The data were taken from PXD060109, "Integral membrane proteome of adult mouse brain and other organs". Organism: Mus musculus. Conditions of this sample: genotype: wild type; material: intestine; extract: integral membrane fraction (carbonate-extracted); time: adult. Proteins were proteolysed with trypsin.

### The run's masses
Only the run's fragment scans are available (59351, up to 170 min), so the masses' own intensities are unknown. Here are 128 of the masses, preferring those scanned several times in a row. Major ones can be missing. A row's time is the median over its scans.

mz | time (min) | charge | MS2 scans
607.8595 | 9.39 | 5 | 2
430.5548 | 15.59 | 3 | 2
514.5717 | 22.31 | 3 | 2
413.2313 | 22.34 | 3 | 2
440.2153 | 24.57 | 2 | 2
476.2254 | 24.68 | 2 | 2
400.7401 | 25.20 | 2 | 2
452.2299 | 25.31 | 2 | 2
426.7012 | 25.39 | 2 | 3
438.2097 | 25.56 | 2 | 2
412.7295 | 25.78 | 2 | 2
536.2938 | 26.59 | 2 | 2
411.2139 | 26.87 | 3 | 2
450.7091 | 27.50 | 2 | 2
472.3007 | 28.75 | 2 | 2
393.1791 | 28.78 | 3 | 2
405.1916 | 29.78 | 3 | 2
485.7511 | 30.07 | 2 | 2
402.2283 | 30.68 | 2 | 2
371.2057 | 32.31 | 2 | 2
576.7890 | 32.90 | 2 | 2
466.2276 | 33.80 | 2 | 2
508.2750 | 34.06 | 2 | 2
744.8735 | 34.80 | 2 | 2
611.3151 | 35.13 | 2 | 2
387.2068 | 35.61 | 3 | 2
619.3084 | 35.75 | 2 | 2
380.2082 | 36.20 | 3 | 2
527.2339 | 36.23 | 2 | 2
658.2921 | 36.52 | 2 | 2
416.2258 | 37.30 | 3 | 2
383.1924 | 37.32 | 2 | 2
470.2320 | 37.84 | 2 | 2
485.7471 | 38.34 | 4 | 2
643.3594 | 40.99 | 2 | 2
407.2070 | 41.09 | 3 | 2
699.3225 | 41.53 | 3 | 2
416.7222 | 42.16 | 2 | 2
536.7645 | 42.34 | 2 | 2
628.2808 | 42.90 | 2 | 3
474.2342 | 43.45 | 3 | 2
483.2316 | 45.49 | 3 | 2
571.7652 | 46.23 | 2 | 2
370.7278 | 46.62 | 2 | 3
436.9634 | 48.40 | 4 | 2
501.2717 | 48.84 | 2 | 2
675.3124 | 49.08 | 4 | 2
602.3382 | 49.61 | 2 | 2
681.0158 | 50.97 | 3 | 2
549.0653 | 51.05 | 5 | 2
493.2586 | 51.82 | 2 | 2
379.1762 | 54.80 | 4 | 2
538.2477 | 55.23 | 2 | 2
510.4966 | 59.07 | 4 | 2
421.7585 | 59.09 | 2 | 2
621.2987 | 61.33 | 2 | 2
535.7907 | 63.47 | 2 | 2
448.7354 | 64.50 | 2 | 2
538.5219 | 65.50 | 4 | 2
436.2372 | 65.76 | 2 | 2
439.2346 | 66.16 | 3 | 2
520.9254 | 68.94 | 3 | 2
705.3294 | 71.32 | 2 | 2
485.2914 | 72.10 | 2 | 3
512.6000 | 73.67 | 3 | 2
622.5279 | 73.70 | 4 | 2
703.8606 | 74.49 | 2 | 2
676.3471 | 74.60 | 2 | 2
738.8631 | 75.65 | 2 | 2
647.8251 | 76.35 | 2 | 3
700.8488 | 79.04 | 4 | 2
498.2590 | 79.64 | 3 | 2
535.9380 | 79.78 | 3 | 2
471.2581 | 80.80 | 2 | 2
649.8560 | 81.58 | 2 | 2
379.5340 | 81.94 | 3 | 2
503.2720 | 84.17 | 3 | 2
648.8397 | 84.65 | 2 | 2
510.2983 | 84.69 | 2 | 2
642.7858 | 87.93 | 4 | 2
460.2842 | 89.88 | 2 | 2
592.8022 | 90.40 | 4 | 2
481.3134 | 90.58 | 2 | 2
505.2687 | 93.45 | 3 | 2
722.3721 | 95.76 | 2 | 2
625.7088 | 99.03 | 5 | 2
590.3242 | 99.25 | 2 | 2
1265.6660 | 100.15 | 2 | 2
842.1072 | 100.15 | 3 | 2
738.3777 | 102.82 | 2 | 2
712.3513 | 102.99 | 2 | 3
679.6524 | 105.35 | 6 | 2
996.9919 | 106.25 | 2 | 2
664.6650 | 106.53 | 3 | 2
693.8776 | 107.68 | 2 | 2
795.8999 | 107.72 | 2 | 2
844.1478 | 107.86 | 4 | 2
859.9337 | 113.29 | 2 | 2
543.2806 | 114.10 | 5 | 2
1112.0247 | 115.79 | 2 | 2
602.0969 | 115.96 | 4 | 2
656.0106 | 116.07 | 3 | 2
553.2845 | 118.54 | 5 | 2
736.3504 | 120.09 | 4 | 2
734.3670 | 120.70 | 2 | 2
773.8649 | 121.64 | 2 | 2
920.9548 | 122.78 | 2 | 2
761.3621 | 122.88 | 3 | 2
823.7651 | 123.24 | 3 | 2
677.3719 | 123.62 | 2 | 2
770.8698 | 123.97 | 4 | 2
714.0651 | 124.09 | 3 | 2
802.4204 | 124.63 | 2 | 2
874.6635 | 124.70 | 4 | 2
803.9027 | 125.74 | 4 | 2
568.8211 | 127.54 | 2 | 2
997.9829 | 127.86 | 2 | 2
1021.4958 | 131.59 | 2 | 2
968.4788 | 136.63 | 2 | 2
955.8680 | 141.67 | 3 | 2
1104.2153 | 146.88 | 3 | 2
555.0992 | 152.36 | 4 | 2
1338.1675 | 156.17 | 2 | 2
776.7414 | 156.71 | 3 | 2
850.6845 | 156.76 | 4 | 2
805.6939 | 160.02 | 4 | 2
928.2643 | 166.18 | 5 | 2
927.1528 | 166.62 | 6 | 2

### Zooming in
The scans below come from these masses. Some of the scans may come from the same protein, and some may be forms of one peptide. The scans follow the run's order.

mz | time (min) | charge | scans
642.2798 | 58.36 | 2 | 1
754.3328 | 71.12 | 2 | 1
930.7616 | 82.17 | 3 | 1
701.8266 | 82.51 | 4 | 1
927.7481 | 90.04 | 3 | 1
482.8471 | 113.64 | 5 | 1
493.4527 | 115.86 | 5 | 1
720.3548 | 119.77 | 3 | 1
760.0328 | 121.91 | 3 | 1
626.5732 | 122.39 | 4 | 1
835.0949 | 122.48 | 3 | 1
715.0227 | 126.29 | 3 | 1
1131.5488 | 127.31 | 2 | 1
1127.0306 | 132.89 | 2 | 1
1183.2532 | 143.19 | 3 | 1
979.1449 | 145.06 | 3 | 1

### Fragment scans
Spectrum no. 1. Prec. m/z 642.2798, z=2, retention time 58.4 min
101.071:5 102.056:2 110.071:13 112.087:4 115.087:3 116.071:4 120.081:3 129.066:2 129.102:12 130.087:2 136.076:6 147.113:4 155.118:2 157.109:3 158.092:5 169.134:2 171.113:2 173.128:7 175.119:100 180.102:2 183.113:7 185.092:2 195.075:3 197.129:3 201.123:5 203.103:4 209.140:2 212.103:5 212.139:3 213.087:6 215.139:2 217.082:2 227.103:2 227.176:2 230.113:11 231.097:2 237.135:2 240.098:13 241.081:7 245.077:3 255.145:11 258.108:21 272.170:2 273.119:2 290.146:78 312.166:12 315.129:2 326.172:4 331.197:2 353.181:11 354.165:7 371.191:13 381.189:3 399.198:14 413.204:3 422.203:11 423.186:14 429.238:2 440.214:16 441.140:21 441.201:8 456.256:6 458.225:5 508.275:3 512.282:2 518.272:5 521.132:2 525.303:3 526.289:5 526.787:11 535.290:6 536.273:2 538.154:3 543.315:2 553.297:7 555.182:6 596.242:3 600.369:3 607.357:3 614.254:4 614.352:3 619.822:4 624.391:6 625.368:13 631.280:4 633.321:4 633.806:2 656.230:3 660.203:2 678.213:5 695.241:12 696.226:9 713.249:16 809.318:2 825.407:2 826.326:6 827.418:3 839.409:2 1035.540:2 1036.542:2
Top candidate: QELSIGTNC(triox)DR 90%
Ions assigned: 175.119 = y1 | 290.146 = y2 | 258.108 = b2 | 441.140 = y3 | 440.214 = b4-H2O | 713.249 = y6 | 371.191 = b3 | 240.098 = b2-H2O | 695.241 = y6-H2O | 230.113 = a2 | 353.181 = b3-H2O | 696.226 = y6-NH3 | 441.201 = b4-NH3 | 354.165 = b3-NH3 | 173.128 = int. LS-CO | 241.081 = b2-NH3 | 183.113 = int. LS-H2O | 553.297 = b5-H2O | 826.326 = y7 | 555.182 = y4 | 101.071 = a1 | 458.225 = b4 | 158.092 = y1-NH3 | 201.123 = int. LS | 112.087 = R-NH3 immonium | 538.154 = y4-NH3 | 656.230 = y5 | 157.109 = y1-H2O | 102.056 = E immonium | 825.407 = b8-H2O | 273.119 = y2-NH3 | 171.113 = int. IG

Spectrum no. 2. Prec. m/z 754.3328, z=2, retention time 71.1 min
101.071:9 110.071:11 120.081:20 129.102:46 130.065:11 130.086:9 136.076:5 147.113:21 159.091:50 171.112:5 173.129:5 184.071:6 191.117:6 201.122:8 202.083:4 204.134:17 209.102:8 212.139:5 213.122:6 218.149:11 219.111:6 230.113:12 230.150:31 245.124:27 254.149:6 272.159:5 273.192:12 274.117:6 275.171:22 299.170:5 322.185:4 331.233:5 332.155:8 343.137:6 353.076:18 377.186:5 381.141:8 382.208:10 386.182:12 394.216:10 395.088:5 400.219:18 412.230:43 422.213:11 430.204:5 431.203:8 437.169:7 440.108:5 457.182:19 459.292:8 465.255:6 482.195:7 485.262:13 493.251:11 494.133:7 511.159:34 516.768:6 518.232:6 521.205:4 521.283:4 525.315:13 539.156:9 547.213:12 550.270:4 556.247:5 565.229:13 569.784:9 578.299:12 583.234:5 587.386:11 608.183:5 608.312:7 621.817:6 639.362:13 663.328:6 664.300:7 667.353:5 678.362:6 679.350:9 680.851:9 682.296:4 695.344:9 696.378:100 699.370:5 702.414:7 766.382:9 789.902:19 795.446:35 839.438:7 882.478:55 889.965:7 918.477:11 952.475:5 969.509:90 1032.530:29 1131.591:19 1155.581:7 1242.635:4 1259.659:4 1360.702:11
Top candidate: GSGC(triox)WSSVGNIHAGK 90%
Ions assigned: 696.378 = y7 | 969.509 = y10 | 882.478 = y9 | 159.091 = W immonium | 129.102 = y1-H2O | 412.230 = y4 | 795.446 = y8 | 511.159 = a5 | 275.171 = y3 | 147.113 = y1 | 353.076 = b4 | 204.134 = y2 | 639.362 = y6 | 485.262 = y10++ | 525.315 = y5 | 578.299 = y11++ | 422.213 = int. GNIH | 110.071 = H immonium | 569.784 = y11-NH3++ | 679.350 = y7-NH3 | 539.156 = b5 | 130.086 = y1-NH3 | 209.102 = int. HA | 1155.581 = y11 | 184.071 = b3-H2O | 274.117 = int. WS | 608.183 = b6-H2O | 952.475 = y10-NH3 | 322.185 = int. IHA | 202.083 = b3

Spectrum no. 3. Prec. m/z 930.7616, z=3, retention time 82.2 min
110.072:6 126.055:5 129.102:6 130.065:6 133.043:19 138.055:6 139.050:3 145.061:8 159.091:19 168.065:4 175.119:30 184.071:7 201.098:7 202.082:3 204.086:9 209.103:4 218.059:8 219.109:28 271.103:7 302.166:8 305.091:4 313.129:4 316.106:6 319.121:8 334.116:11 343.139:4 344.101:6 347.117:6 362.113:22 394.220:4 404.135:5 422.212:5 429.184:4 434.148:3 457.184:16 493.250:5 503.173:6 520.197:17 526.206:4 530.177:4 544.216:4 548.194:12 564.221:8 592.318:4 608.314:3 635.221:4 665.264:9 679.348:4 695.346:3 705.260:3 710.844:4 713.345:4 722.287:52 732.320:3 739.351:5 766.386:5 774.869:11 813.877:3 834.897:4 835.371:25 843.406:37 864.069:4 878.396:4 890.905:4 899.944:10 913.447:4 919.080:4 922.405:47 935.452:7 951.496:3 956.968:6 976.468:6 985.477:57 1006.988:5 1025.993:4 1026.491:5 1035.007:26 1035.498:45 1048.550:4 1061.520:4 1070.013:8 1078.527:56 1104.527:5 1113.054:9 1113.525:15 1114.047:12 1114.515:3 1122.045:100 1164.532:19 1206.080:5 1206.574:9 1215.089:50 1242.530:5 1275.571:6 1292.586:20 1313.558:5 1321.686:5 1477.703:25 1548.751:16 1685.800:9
Top candidate: GSGC(cam)WSSVGNIHAGKQELSIGTNC(cam)DR 99%
Ions assigned: 1122.045 = y21++ | 985.477 = y18++ | 1078.527 = y20++ | 722.287 = y6 | 1215.089 = y22++ | 922.405 = y8 | 1035.498 = y9 | 843.406 = y15++ | 175.119 = y1 | 1035.007 = b20++ | 835.371 = y7 | 1477.703 = y13 | 362.113 = b4 | 1292.586 = y11 | 133.043 = C(cam) immonium | 159.091 = W immonium | 1164.532 = y10 | 520.197 = a5 | 1548.751 = y14 | 1113.525 = y21-NH3++ | 548.194 = b5 | 774.869 = y14++ | 334.116 = a4 | 899.944 = y16++ | 665.264 = y5 | 1685.800 = y15 | 1206.574 = y22-NH3++ | 319.121 = int. C(cam)W-CO | 218.059 = int. GC(cam) | 1070.013 = y20-NH3++ | 145.061 = b2 | 564.221 = y4 | 184.071 = b3-H2O | 110.072 = H immonium | 1275.571 = y11-NH3 | 344.101 = b4-H2O | 976.468 = y18-H2O++ | 347.117 = int. C(cam)W | 956.968 = y17++ | 404.135 = int. GC(cam)W | 739.351 = y13++ | 1242.530 = b12 | 1206.080 = y22-H2O++ | 1026.491 = b20-NH3++ | 422.212 = int. GNIH | 1313.558 = b13 | 394.220 = int. HAGK | 710.844 = y12++ | 209.103 = int. HA | 878.396 = b17++ | 305.091 = int. SGC(cam) | 530.177 = b5-H2O | 1025.993 = b20-H2O++ | 834.897 = y15-NH3++ | 635.221 = b6 | 202.082 = b3 | 434.148 = int. C(cam)WS | 705.260 = y6-NH3 | 813.877 = b16++

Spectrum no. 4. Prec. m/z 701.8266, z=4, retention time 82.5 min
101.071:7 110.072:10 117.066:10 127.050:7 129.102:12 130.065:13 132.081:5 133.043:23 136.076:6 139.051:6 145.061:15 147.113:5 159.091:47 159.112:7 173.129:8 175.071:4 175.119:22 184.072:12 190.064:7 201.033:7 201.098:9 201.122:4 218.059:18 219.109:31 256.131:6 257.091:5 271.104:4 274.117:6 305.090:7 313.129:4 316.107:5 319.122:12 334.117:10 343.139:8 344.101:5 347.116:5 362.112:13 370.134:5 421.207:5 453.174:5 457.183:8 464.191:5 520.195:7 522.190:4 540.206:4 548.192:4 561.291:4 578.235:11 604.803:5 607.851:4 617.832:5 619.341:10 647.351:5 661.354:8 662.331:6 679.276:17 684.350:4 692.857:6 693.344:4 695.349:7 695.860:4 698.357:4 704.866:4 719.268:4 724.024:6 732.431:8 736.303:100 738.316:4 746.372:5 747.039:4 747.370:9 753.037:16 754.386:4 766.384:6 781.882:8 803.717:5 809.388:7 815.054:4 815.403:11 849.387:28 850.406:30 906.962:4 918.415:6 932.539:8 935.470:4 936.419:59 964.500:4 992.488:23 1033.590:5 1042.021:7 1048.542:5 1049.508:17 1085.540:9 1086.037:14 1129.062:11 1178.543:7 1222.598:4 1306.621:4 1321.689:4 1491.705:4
Top candidate: not identified

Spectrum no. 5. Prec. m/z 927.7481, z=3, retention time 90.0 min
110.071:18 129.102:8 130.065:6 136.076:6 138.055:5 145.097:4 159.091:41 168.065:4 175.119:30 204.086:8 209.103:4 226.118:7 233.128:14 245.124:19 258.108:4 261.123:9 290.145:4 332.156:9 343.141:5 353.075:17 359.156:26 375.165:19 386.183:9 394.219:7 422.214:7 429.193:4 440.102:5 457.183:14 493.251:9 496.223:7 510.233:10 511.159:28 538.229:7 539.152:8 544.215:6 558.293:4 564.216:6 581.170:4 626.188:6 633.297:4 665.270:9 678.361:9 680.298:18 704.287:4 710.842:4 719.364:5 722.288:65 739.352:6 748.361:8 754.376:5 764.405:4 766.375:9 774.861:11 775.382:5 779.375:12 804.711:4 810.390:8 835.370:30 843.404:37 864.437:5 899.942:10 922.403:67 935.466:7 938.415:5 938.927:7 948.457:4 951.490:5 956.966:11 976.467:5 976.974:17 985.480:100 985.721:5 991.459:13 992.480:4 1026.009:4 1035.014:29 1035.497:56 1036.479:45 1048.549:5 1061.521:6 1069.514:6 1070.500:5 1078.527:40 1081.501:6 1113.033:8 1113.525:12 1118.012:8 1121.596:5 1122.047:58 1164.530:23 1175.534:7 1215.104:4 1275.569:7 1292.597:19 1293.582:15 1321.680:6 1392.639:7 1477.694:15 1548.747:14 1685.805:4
Against scan 3, the neutral mass is about 9.04 Da lighter. Recurring here: scan 3's y15, y15++, y16++, y17++, y18++, y20++, y21++ and y22++. Shifted by that mass: scan 3's b4 to 353.075, b5 to 539.152, b6 to 626.188.
Top candidate: GSGC(triox)WSSVGNIHAGKQELSIGTNC(cam)DR 85%; other 15%
Ions assigned: 985.480 = y18++ | 922.403 = y8 | 722.288 = y6 | 1122.047 = y21++ | 1035.497 = y9 | 159.091 = W immonium | 1078.527 = y20++ | 843.404 = y15++ | 175.119 = y1 | 835.370 = y7 | 1035.014 = y19++ | 511.159 = a5 | 1164.530 = y10 | 1292.597 = y11 | 110.071 = H immonium | 353.075 = b4 | 976.974 = y18-NH3++ | 1477.694 = y13 | 1548.747 = y14 | 1113.525 = y21-NH3++ | 956.966 = y17++ | 774.861 = y14++ | 899.942 = y16++ | 665.270 = y5 | 539.152 = b5 | 1113.033 = y21-H2O++ | 1275.569 = y11-NH3 | 394.219 = int. HAGK | 422.214 = int. GNIH | 1069.514 = y20-H2O++ | 739.352 = y13++ | 564.216 = y4 | 626.188 = b6 | 976.467 = y18-H2O++ | 290.145 = y2 | 1685.805 = y15 | 710.842 = y12++ | 948.457 = y17-NH3++ | 258.108 = int. QE | 1215.104 = y22++ | 1026.009 = y19-H2O++ | 704.287 = y6-H2O | 209.103 = int. HA

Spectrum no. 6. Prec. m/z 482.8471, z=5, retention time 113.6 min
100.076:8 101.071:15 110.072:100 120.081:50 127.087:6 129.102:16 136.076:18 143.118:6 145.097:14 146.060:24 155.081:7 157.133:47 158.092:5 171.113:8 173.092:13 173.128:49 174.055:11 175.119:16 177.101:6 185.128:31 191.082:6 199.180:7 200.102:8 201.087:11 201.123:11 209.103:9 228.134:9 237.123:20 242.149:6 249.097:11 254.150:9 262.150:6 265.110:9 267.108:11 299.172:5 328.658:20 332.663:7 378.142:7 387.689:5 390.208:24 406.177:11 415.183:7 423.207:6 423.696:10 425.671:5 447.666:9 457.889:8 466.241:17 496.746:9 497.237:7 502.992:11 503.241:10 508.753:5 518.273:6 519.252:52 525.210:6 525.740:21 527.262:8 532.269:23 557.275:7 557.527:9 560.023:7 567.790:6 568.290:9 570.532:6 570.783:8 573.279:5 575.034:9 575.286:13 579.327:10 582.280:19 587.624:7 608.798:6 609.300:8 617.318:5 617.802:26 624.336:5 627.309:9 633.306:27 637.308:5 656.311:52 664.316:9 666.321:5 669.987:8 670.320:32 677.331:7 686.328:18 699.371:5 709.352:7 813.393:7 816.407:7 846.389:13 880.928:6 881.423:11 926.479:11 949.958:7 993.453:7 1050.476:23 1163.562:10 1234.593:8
Top candidate: IATVQHEFLHALGFW(kyn)HEQSR 90%
Ions assigned: 110.072 = H immonium | 519.252 = y4 | 656.311 = y5 | 120.081 = F immonium | 173.128 = int. TV-CO | 157.133 = a2 | 185.128 = b2 | 633.306 = y15+++ | 617.802 = y10++ | 390.208 = y3 | 1050.476 = y8 | 525.740 = y8++ | 328.658 = y5++ | 582.280 = y9++ | 686.328 = y11++ | 466.241 = int. TVQH | 175.119 = y1 | 101.071 = Q immonium | 145.097 = int. AT-CO | 846.389 = y6 | 173.092 = int. AT | 881.423 = y14++ isotope | 926.479 = b8 | 249.097 = int. HE-H2O | 201.123 = int. TV | 267.108 = int. HE | 1163.562 = y9 | 423.696 = y6++ | 228.134 = int. VQ | 209.103 = int. HA | 457.889 = y11+++ | 609.300 = y10-H2O++ isotope | 171.113 = int. LG | 527.262 = int. HEFL | 1234.593 = y10 | 497.237 = y7++ | 415.183 = y6-NH3++ | 155.081 = int. AT-H2O | 816.407 = y13++ | 677.331 = y11-H2O++ | 587.624 = y14+++ | 993.453 = y7 | 143.118 = int. LG-CO | 880.928 = y14++ | 608.798 = y10-H2O++ | 262.150 = y2 | 242.149 = int. ALG | 158.092 = y1-NH3 | 573.279 = y9-H2O++ | 624.336 = b11++

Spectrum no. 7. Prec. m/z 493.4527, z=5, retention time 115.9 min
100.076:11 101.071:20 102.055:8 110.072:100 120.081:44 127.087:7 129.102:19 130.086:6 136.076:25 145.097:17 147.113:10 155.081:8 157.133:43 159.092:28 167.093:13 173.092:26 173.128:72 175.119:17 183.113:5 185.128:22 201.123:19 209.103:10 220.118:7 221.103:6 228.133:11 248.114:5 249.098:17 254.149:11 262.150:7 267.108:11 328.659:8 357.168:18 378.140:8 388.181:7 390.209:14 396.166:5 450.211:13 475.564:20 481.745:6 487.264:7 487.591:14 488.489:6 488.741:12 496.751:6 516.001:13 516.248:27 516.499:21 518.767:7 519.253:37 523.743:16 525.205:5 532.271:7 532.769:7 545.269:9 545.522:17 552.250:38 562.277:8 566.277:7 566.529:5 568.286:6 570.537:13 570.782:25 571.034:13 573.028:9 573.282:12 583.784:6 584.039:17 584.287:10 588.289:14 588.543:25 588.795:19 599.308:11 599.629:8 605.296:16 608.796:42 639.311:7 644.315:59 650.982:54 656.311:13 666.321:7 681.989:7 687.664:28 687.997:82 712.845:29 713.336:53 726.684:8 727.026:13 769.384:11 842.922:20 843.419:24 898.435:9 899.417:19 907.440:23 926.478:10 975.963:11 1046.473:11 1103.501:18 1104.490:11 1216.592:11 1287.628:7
Compared with scan 6, the neutral mass is about 53.03 Da heavier. Shared peaks include that scan's b2, b8, y1, y2, y3 and y4. Moved by the same mass, divided by the ion's charge: that scan's y6 to 899.417, y6++ to 450.211, y7 to 1046.473, y7++ to 523.743, y8 to 1103.501.
Top candidate: IATVQHEFLHALGFWH(cam)EQSR 75%; other 25%
Ions assigned: 110.072 = H immonium | 173.128 = int. TV-CO | 644.315 = y10++ | 650.982 = y15+++ | 713.336 = y5 | 120.081 = F immonium | 157.133 = a2 | 608.796 = y9++ | 552.250 = y8++ | 519.253 = y4 | 712.845 = y11++ | 159.092 = W immonium | 173.092 = int. AT | 843.419 = y13++ isotope | 907.440 = y14++ | 185.128 = b2 | 101.071 = Q immonium | 475.564 = y11+++ | 842.922 = y13++ | 899.417 = y6 | 201.123 = int. TV | 357.168 = y5++ | 1103.501 = y8 | 175.119 = y1 | 145.097 = int. AT-CO | 249.098 = int. HE-H2O | 523.743 = y7++ | 605.296 = y14+++ | 390.209 = y3 | 450.211 = y6++ | 267.108 = int. HE | 1216.592 = y9 | 228.133 = int. VQ | 769.384 = y12++ | 975.963 = y15++ | 1046.473 = y7 | 926.478 = b8 | 209.103 = int. HA | 898.435 = y14-H2O++ | 155.081 = int. AT-H2O | 726.684 = y17+++ | 562.277 = y13+++ | 102.055 = E immonium | 1287.628 = y10 | 262.150 = y2 | 183.113 = int. TV-H2O

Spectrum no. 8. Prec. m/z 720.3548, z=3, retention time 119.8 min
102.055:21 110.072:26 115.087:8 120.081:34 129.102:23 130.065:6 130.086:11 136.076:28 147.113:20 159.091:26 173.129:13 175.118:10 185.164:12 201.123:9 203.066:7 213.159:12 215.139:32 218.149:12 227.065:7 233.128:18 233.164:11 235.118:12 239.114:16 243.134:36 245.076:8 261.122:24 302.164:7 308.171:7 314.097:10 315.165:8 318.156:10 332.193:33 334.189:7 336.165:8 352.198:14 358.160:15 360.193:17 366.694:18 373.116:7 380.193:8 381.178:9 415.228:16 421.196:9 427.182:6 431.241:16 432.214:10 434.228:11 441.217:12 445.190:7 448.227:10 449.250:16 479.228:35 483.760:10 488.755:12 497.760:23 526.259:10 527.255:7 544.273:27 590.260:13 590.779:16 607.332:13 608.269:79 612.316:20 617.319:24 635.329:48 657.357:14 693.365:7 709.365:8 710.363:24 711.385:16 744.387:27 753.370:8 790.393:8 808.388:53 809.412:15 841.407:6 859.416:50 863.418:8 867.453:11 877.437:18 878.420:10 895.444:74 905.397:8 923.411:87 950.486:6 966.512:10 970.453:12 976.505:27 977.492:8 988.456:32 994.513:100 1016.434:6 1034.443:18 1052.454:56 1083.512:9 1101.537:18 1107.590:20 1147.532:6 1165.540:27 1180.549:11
Top candidate: WPHTIPYVLEDSLEM(ox)NAK 99%
Ions assigned: 994.513 = b8 | 923.411 = y8 | 608.269 = y5 | 895.444 = b7 | 1052.454 = y9 | 808.388 = y7 | 859.416 = y8-CH4SO | 635.329 = b5 | 243.134 = int. LE | 479.228 = y4 | 332.193 = y3 | 988.456 = y9-CH4SO | 215.139 = int. TI | 136.076 = Y immonium | 544.273 = y5-CH4SO | 1165.540 = y10 | 976.505 = b8-H2O | 744.387 = y7-CH4SO | 110.072 = H immonium | 159.091 = W immonium | 261.122 = int. PY | 617.319 = b5-H2O | 497.760 = b8++ | 129.102 = y1-H2O | 102.055 = E immonium | 147.113 = y1 | 1107.590 = b9 | 1101.537 = y10-CH4SO | 233.128 = int. PY-CO | 877.437 = b7-H2O | 366.694 = b6++ | 1034.443 = y9-H2O | 360.193 = int. PYV | 415.228 = y4-CH4SO | 449.250 = int. PHTI | 239.114 = int. HT | 358.160 = int. LED | 657.357 = y6-CH4SO | 352.198 = int. HTI | 590.260 = y5-H2O | 607.332 = a5 | 488.755 = b8-H2O++ | 213.159 = int. VL | 218.149 = y2 | 235.118 = int. PH | 185.164 = int. VL-CO | 867.453 = a7 | 130.086 = y1-NH3 | 966.512 = a8 | 448.227 = b7++ | 318.156 = int. PHT-H2O | 421.196 = b3 | 201.123 = y2-NH3 | 709.365 = int. PHTIPY | 315.165 = y3-NH3 | 336.165 = int. PHT | 905.397 = y8-H2O | 245.076 = int. ED | 203.066 = int. DS | 445.190 = int. LEDS | 227.065 = int. ED-H2O | 334.189 = int. HTI-H2O | 1147.532 = y10-H2O

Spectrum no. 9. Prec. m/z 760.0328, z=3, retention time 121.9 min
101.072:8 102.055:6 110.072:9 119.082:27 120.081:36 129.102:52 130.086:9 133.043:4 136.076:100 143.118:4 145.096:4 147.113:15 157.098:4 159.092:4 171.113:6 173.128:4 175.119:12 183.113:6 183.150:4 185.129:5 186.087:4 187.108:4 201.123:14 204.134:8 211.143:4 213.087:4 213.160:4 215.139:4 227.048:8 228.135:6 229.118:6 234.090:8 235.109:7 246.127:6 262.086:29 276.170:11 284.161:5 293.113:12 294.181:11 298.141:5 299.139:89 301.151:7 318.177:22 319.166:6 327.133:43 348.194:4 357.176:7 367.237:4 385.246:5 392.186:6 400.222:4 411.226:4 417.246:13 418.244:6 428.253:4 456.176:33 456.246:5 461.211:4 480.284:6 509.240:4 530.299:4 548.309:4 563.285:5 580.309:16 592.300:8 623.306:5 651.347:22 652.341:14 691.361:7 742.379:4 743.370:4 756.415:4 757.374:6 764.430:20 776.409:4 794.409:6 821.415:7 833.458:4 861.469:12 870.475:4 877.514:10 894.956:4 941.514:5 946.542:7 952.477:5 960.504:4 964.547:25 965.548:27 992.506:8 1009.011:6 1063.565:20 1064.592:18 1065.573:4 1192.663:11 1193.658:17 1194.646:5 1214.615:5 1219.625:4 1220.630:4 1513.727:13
Top candidate: TC(cam)IDFKPW(ox)SGEANYISVFK 55%; TC(cam)IDFKP(ox)WSGEANYISVFK 20%; other 25%
Ions assigned, assuming the first: 136.076 = Y immonium | 129.102 = y1-H2O | 120.081 = F immonium | 262.086 = b2 | 147.113 = y1 | 1513.727 = y13 | 276.170 = y2-H2O | 294.181 = y2 | 130.086 = y1-NH3 | 234.090 = a2 | 821.415 = y14++ | 1009.011 = y17++ | 102.055 = E immonium | 480.284 = y4 | 757.374 = y13++ | 1214.615 = y11 | 952.477 = y16++ | 941.514 = y8 | 159.092 = W immonium | 133.043 = C(cam) immonium | 756.415 = y6 | 894.956 = y15++ | 870.475 = y7

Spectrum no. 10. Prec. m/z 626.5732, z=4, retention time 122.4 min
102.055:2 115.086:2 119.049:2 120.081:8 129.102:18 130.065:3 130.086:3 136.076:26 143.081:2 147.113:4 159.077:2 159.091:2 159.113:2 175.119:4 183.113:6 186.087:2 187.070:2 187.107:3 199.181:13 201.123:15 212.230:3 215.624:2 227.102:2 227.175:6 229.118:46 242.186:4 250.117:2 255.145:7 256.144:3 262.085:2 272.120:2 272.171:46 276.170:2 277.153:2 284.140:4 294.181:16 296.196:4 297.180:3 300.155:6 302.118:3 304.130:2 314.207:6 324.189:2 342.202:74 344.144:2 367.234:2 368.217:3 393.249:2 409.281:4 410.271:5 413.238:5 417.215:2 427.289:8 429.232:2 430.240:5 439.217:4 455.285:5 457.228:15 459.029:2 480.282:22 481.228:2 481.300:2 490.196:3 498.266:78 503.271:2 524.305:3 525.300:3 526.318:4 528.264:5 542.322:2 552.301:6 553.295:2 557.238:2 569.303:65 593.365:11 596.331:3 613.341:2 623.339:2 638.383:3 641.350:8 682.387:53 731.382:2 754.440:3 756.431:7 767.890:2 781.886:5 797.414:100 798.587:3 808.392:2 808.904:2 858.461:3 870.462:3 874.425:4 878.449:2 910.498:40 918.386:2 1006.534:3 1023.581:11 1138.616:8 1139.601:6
Top candidate: LKTC(cam)IDFKPWSGEANYISVFK 99%
Ions assigned: 136.076 = Y immonium | 480.282 = y4 | 129.102 = y1-H2O | 294.181 = y2 | 593.365 = y5 | 120.081 = F immonium | 756.431 = y6 | 552.301 = b9++ | 781.886 = b13++ | 147.113 = y1 | 242.186 = b2 | 874.425 = b15++ | 870.462 = y7 | 1006.534 = b8 | 490.196 = int. TC(cam)ID | 130.086 = y1-NH3 | 878.449 = b7 | 731.382 = b6 | 102.055 = E immonium | 808.392 = b14-H2O++ | 393.249 = y3 | 808.904 = b14-NH3++ | 503.271 = b4 | 277.153 = y2-NH3 | 276.170 = y2-H2O | 557.238 = int. PWSGE | 159.091 = W immonium
Likely co-fragmented peptide: LDLLDLAPEPR (2+), giving 175.119 = y1 | 229.118 = b2 | 272.171 = y2 | 342.202 = b3 | 455.285 = b4 | 498.266 = y4 | 569.303 = y5 | 682.387 = y6 | 797.414 = y7 | 910.498 = y8 | 1023.581 = y9 | 1138.616 = y10

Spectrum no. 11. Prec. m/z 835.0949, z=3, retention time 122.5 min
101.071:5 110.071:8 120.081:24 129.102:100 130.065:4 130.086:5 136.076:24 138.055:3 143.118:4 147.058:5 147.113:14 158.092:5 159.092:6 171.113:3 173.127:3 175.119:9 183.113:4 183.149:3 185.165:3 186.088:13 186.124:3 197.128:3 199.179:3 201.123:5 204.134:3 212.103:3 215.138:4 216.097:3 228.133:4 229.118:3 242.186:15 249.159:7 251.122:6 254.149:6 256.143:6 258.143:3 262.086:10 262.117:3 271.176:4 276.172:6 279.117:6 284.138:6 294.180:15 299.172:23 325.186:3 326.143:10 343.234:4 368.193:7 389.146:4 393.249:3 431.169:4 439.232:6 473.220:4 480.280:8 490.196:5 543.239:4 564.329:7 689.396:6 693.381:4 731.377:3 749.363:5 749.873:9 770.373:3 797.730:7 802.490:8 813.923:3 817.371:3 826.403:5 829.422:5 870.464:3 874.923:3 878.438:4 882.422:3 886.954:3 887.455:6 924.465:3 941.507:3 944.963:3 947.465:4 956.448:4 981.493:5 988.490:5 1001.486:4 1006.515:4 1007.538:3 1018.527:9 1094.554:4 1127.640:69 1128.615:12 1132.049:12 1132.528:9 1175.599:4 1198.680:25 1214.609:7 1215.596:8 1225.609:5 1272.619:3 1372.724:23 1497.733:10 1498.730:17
The same neutral mass as scan 10, in a different charge state and at about the same time. The peaks in common include that scan's b2, b6, b7, y1, y2, y3, y4 and y7.
Top candidate: LKTC(cam)IDFKPWSGEANYISVFK 99%
Ions assigned: 129.102 = y1-H2O | 136.076 = Y immonium | 120.081 = F immonium | 1498.730 = y13 isotope | 242.186 = b2 | 294.180 = y2 | 147.113 = y1 | 1497.733 = y13 | 480.280 = y4 | 1214.609 = y11 | 276.172 = y2-H2O | 159.092 = W immonium | 887.455 = y15++ isotope | 130.086 = y1-NH3 | 490.196 = int. TC(cam)ID | 829.422 = precursor-NH3+++ | 749.363 = y13++ | 878.438 = b7 | 343.234 = b3 | 389.146 = int. C(cam)ID | 393.249 = y3 | 886.954 = y15++ | 197.128 = y3++ | 941.507 = y8 | 731.377 = b6 | 870.464 = y7

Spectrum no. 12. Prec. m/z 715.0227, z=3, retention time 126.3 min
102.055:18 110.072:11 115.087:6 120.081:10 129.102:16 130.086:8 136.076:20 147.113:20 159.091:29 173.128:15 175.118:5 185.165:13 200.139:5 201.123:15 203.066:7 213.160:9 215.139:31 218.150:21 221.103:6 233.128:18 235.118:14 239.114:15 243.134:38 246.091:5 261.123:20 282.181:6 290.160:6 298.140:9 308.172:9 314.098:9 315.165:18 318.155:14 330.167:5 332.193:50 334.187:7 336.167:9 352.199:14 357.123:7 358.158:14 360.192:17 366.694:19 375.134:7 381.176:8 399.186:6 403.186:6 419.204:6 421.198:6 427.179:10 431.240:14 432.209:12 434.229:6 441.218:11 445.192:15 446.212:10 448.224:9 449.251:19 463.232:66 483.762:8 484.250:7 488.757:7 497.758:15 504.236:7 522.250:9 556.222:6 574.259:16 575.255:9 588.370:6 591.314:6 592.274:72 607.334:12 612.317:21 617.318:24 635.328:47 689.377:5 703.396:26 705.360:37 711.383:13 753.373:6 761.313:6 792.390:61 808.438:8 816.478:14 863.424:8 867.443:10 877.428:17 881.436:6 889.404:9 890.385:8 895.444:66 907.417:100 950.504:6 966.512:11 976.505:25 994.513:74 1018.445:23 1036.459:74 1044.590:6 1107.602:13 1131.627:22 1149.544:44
Against scan 8, the neutral mass is about 16.00 Da lighter. Shared peaks include scan 8's b7, b7++, b8, b8++, b9, y1, y2 and y3. Moved by the same mass: scan 8's y4 to 463.232, y5 to 592.274, y7 to 792.390, y8 to 907.417, y9 to 1036.459.
Top candidate: WPHTIPYVLEDSLEMNAK 99%
Ions assigned: 907.417 = y8 | 994.513 = b8 | 1036.459 = y9 | 592.274 = y5 | 463.232 = y4 | 895.444 = b7 | 792.390 = y7 | 332.193 = y3 | 635.328 = b5 | 1149.544 = y10 | 243.134 = int. LE | 705.360 = y6 | 215.139 = int. TI | 159.091 = W immonium | 976.505 = b8-H2O | 617.318 = b5-H2O | 1018.445 = y9-H2O | 218.150 = y2 | 147.113 = y1 | 136.076 = Y immonium | 261.123 = int. PY | 366.694 = b6++ | 449.251 = int. PHTI | 233.128 = int. PY-CO | 102.055 = E immonium | 315.165 = y3-NH3 | 360.192 = int. PYV | 877.428 = b7-H2O | 129.102 = y1-H2O | 574.259 = y5-H2O | 239.114 = int. HT | 201.123 = y2-NH3 | 497.758 = b8++ | 445.192 = int. LEDS | 352.199 = int. HTI | 235.118 = int. PH | 358.158 = int. LED | 318.155 = int. PHT-H2O | 185.165 = int. VL-CO | 1107.602 = b9 | 607.334 = a5 | 110.072 = H immonium | 966.512 = a8 | 448.224 = b7++ | 213.160 = int. VL | 889.404 = y8-H2O | 336.167 = int. PHT | 522.250 = b4 | 890.385 = y8-NH3 | 130.086 = y1-NH3 | 488.757 = b8-H2O++ | 203.066 = int. DS | 334.187 = int. HTI-H2O | 375.134 = int. EMN | 357.123 = int. EMN-H2O | 504.236 = b4-H2O | 221.103 = int. HT-H2O | 421.198 = b3 | 403.186 = b3-H2O | 200.139 = y2-H2O | 330.167 = int. SLE | 246.091 = int. MN

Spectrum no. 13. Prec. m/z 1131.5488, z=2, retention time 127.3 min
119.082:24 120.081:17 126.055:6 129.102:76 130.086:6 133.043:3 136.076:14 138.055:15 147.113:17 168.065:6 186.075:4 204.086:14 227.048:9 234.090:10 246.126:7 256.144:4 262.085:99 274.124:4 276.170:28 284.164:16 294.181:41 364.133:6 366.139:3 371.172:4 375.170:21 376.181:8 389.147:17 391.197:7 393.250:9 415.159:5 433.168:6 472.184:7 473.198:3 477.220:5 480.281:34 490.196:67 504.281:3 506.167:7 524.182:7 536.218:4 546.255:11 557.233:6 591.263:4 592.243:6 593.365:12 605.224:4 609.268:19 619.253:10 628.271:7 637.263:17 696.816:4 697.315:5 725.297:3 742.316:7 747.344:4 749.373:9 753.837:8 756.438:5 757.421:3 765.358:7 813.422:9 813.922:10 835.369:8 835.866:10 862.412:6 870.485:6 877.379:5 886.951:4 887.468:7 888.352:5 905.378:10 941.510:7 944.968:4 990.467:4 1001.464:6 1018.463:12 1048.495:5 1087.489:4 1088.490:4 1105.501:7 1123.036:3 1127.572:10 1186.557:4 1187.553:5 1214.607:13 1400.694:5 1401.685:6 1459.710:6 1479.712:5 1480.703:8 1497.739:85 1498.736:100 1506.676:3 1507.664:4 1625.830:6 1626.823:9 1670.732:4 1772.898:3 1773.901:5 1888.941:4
Against scan 11, the neutral mass is about 241.18 Da lighter. Shared peaks include scan 11's y2, y3, y4, y8, y11, y13, y13++ and y15++. Shifted by that mass: that scan's b6 to 490.196 (b4 here), b7 to 637.263 (b5 here).
Top candidate: TC(cam)IDFKPWSGEANYISVFK 99%
Ions assigned: 1498.736 = y13 isotope | 262.085 = b2 | 1497.739 = y13 | 129.102 = y1-H2O | 490.196 = b4 | 294.181 = y2 | 480.281 = y4 | 276.170 = y2-H2O | 375.170 = b3 | 609.268 = a5 | 637.263 = b5 | 120.081 = F immonium | 147.113 = y1 | 389.147 = int. C(cam)ID | 136.076 = Y immonium | 1214.607 = y11 | 593.365 = y5 | 1127.572 = y10 | 234.090 = a2 | 813.922 = y14++ isotope | 619.253 = b5-H2O | 835.866 = b14++ isotope | 393.250 = y3 | 1626.823 = y14 isotope | 749.373 = y13++ | 813.422 = y14++ | 753.837 = b13++ | 1480.703 = y13-NH3 | 835.369 = b14++ | 391.197 = int. DFK | 628.271 = int. PWSGEA | 941.510 = y8 | 765.358 = b6 | 246.126 = int. C(cam)I-CO | 472.184 = b4-H2O | 557.233 = int. PWSGE | 130.086 = y1-NH3 | 1625.830 = y14 | 862.412 = b7 | 1401.685 = y12 isotope | 1773.901 = y15 isotope | 1400.694 = y12 | 697.315 = b12++ isotope | 1048.495 = b8 | 371.172 = int. PWS | 274.124 = int. C(cam)I | 696.816 = b12++ | 886.951 = y15++ | 747.344 = b6-H2O | 536.218 = int. C(cam)IDF | 1123.036 = precursor-NH3++ | 1506.676 = b13 | 504.281 = int. IDFK | 1772.898 = y15 | 133.043 = C(cam) immonium

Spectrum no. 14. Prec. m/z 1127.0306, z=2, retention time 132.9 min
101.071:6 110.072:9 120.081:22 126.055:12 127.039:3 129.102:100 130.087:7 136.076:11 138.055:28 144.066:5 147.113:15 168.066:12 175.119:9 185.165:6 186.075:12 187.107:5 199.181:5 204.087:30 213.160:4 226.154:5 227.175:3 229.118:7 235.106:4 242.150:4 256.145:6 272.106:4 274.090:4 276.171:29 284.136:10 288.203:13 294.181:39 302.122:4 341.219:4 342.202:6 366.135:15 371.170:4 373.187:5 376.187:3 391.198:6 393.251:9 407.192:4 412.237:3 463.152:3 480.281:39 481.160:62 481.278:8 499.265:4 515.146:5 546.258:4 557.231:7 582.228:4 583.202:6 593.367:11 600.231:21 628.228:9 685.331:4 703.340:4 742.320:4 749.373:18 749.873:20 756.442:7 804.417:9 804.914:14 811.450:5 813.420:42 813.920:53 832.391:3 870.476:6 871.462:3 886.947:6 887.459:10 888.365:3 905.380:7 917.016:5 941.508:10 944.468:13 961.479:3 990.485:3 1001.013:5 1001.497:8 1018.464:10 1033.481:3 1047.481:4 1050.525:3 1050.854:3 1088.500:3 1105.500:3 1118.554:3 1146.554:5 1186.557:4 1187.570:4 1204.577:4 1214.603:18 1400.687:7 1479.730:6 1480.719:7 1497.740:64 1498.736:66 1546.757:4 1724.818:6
Against scan 13, this peptide measures about 9.04 Da lighter. Shared peaks include scan 13's y5, y8, y11, y12, y13, y13++, y14++ and y15++. Shifted by that mass: that scan's b3 to 366.135, b4 to 481.160, b5 to 628.228.
Top candidate: TC(triox)IDFKPWSGEANYISVFK 90%
Ions assigned: 129.102 = y1-H2O | 1498.736 = y13 isotope | 1497.740 = y13 | 481.160 = b4 | 813.920 = y14++ isotope | 813.420 = y14++ | 294.181 = y2 | 480.281 = y4 | 276.171 = y2-H2O | 120.081 = F immonium | 600.231 = a5 | 749.873 = y13++ isotope | 1214.603 = y11 | 749.373 = y13++ | 147.113 = y1 | 366.135 = b3 | 804.914 = y14-NH3++ | 944.468 = y16++ | 136.076 = Y immonium | 593.367 = y5 | 941.508 = y8 | 393.251 = y3 | 628.228 = b5 | 804.417 = y14-H2O++ | 1400.687 = y12 | 229.118 = int. ID | 1480.719 = y13-NH3 | 557.231 = int. PWSGE | 130.087 = y1-NH3 | 886.947 = y15++ | 870.476 = y7 | 1479.730 = y13-H2O | 391.198 = int. DFK | 1001.013 = y17++ | 187.107 = int. SV | 226.154 = int. KP | 371.170 = int. PWS | 499.265 = int. KPWS | 463.152 = b4-H2O | 412.237 = int. KPW | 376.187 = int. IDF

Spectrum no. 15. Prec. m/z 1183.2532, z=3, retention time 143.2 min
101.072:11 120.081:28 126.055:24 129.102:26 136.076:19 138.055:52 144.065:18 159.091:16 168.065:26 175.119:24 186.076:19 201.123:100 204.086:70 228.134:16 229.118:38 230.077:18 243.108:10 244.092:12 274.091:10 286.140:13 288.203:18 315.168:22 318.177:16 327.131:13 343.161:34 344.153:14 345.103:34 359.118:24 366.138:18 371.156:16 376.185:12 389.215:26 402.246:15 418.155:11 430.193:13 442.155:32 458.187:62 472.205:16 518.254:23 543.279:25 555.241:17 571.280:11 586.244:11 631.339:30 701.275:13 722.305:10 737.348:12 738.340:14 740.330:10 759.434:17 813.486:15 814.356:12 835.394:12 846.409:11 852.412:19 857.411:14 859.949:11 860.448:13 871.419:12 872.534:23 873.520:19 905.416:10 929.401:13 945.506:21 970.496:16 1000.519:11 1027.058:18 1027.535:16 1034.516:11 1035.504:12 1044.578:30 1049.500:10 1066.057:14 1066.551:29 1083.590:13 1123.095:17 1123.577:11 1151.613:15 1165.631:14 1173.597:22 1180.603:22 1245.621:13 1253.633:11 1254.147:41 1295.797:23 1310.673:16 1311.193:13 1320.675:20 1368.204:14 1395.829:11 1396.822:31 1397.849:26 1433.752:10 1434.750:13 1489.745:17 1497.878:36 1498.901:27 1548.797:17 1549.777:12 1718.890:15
Top candidate: DIDGGIDQDIFDINQGLGLDLFEGDIKLEANGK 99%
Ions assigned: 201.123 = a2 | 458.187 = b5 | 229.118 = b2 | 343.161 = int. DIN | 1044.578 = y10 | 631.339 = y6 | 1066.551 = y20++ isotope | 120.081 = F immonium | 129.102 = y1-H2O | 389.215 = y4 | 543.279 = a6 | 359.118 = int. DQD | 518.254 = y5 | 872.534 = y8 | 1173.597 = y11 | 1320.675 = y12 | 230.077 = int. DGG | 759.434 = y7 | 1548.797 = y14 | 472.205 = int. IDQD | 228.134 = int. GGI | 318.177 = y3 | 1027.535 = y10-NH3 | 1718.890 = y16 | 1066.057 = y20++ | 1434.750 = y13 isotope | 860.448 = y16++ isotope | 929.401 = b9 | 286.140 = int. IDG | 430.193 = a5 | 814.356 = b8 | 376.185 = int. DIF | 859.949 = y16++ | 1253.633 = y23++ | 1000.519 = y19-NH3++ | 571.280 = b6 | 101.072 = Q immonium | 1433.752 = y13 | 243.108 = int. ANG

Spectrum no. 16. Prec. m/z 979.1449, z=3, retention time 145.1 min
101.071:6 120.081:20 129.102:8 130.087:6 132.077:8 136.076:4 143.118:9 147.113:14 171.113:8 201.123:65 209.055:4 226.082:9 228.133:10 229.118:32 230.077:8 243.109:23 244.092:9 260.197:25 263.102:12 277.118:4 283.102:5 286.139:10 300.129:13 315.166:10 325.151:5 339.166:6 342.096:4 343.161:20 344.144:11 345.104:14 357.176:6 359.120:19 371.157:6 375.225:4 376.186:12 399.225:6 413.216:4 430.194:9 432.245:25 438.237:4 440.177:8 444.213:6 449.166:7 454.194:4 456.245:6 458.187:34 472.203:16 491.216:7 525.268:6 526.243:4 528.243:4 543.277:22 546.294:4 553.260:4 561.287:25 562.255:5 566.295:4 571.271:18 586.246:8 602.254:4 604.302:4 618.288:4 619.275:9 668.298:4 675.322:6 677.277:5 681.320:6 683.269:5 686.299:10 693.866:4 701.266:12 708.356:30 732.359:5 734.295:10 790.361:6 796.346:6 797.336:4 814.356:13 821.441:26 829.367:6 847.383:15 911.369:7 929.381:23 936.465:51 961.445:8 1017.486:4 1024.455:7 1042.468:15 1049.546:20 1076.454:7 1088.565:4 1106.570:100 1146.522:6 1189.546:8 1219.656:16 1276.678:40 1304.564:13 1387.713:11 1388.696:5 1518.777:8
Against scan 15, the neutral mass is about 612.32 Da lighter. Recurring here: scan 15's b2, b5, b6, b8 and b9. Shifted by that mass: scan 15's y7 to 147.113 (y1 here), y10 to 432.245 (y4 here), y12 to 708.356 (y6 here), y13 to 821.441 (y7 here), y14 to 936.465 (y8 here).
Top candidate: DIDGGIDQDIFDINQGLGLDLFEGDIK 99%
Ions assigned: 1106.570 = y10 | 201.123 = a2 | 936.465 = y8 | 1276.678 = y12 | 458.187 = b5 | 229.118 = b2 | 708.356 = y6 | 821.441 = y7 | 432.245 = y4 | 561.287 = y5 | 260.197 = y2 | 243.109 = int. NQ | 929.381 = b9 | 543.277 = y5-H2O | 343.161 = int. DIN | 120.081 = F immonium | 1049.546 = y9 | 359.120 = int. DQD | 571.271 = b6 | 1219.656 = y11 | 472.203 = int. IDQD | 1042.468 = b10 | 147.113 = y1 | 814.356 = b8 | 300.129 = int. NQG | 1304.564 = b12 | 263.102 = int. FD | 376.186 = int. DIF | 344.144 = b3 | 1387.713 = y13-NH3 | 286.139 = int. IDG | 228.133 = int. IN | 686.299 = b7 | 244.092 = int. DQ | 430.194 = a5 | 143.118 = int. GI-CO | 129.102 = y1-H2O | 230.077 = int. DGG | 1189.546 = b11 | 171.113 = int. GI | 1518.777 = y14 | 440.177 = b5-H2O | 449.166 = int. FEGD | 491.216 = int. DIFD | 911.369 = b9-H2O | 1024.455 = b10-H2O | 796.346 = b8-H2O | 357.176 = int. IDQ | 399.225 = int. LGLD | 130.087 = y1-NH3 | 101.071 = Q immonium | 1088.565 = y10-H2O | 375.225 = y3 | 277.118 = int. FE | 413.216 = int. INQG | 693.866 = y13-H2O++ | 553.260 = b6-H2O | 797.336 = b8-NH3

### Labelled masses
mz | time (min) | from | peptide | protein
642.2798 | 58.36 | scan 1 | QELSIGTNC(triox)DR | Mep1b
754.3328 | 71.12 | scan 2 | GSGC(triox)WSSVGNIHAGK | Mep1b
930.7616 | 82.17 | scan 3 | GSGC(cam)WSSVGNIHAGKQELSIGTNC(cam)DR | Mep1b
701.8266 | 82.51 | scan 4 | no label | -
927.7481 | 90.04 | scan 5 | GSGC(triox)WSSVGNIHAGKQELSIGTNC(cam)DR | Mep1b
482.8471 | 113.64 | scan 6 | IATVQHEFLHALGFW(kyn)HEQSR | Mep1b
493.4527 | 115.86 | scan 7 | IATVQHEFLHALGFWH(cam)EQSR (uncertain) | Mep1b, if the peptide is right
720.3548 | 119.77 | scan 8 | WPHTIPYVLEDSLEM(ox)NAK | Mep1b
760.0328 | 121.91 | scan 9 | TC(cam)IDFKPW(ox)SGEANYISVFK (uncertain) | Mep1b, if the peptide is right
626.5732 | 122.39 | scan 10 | LKTC(cam)IDFKPWSGEANYISVFK | Mep1b
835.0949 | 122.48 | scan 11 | LKTC(cam)IDFKPWSGEANYISVFK | Mep1b
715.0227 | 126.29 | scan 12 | WPHTIPYVLEDSLEMNAK | Mep1b
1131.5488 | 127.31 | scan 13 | TC(cam)IDFKPWSGEANYISVFK | Mep1b
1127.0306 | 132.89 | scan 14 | TC(triox)IDFKPWSGEANYISVFK | Mep1b
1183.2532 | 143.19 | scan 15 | DIDGGIDQDIFDINQGLGLDLFEGDIKLEANGK | Mep1b
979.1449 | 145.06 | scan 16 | DIDGGIDQDIFDINQGLGLDLFEGDIK | Mep1b

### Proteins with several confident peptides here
- Scans 1, 2, 3, 5, 6, 8, 10, 11, 12, 13, 14, 15 and 16: 9 peptides of Meprin A subunit beta (Mep1b, Q61847). These scans cover residues 30-62, 72-89 and 101-167 of its 704 residues. Scans 7 and 9 may belong here too.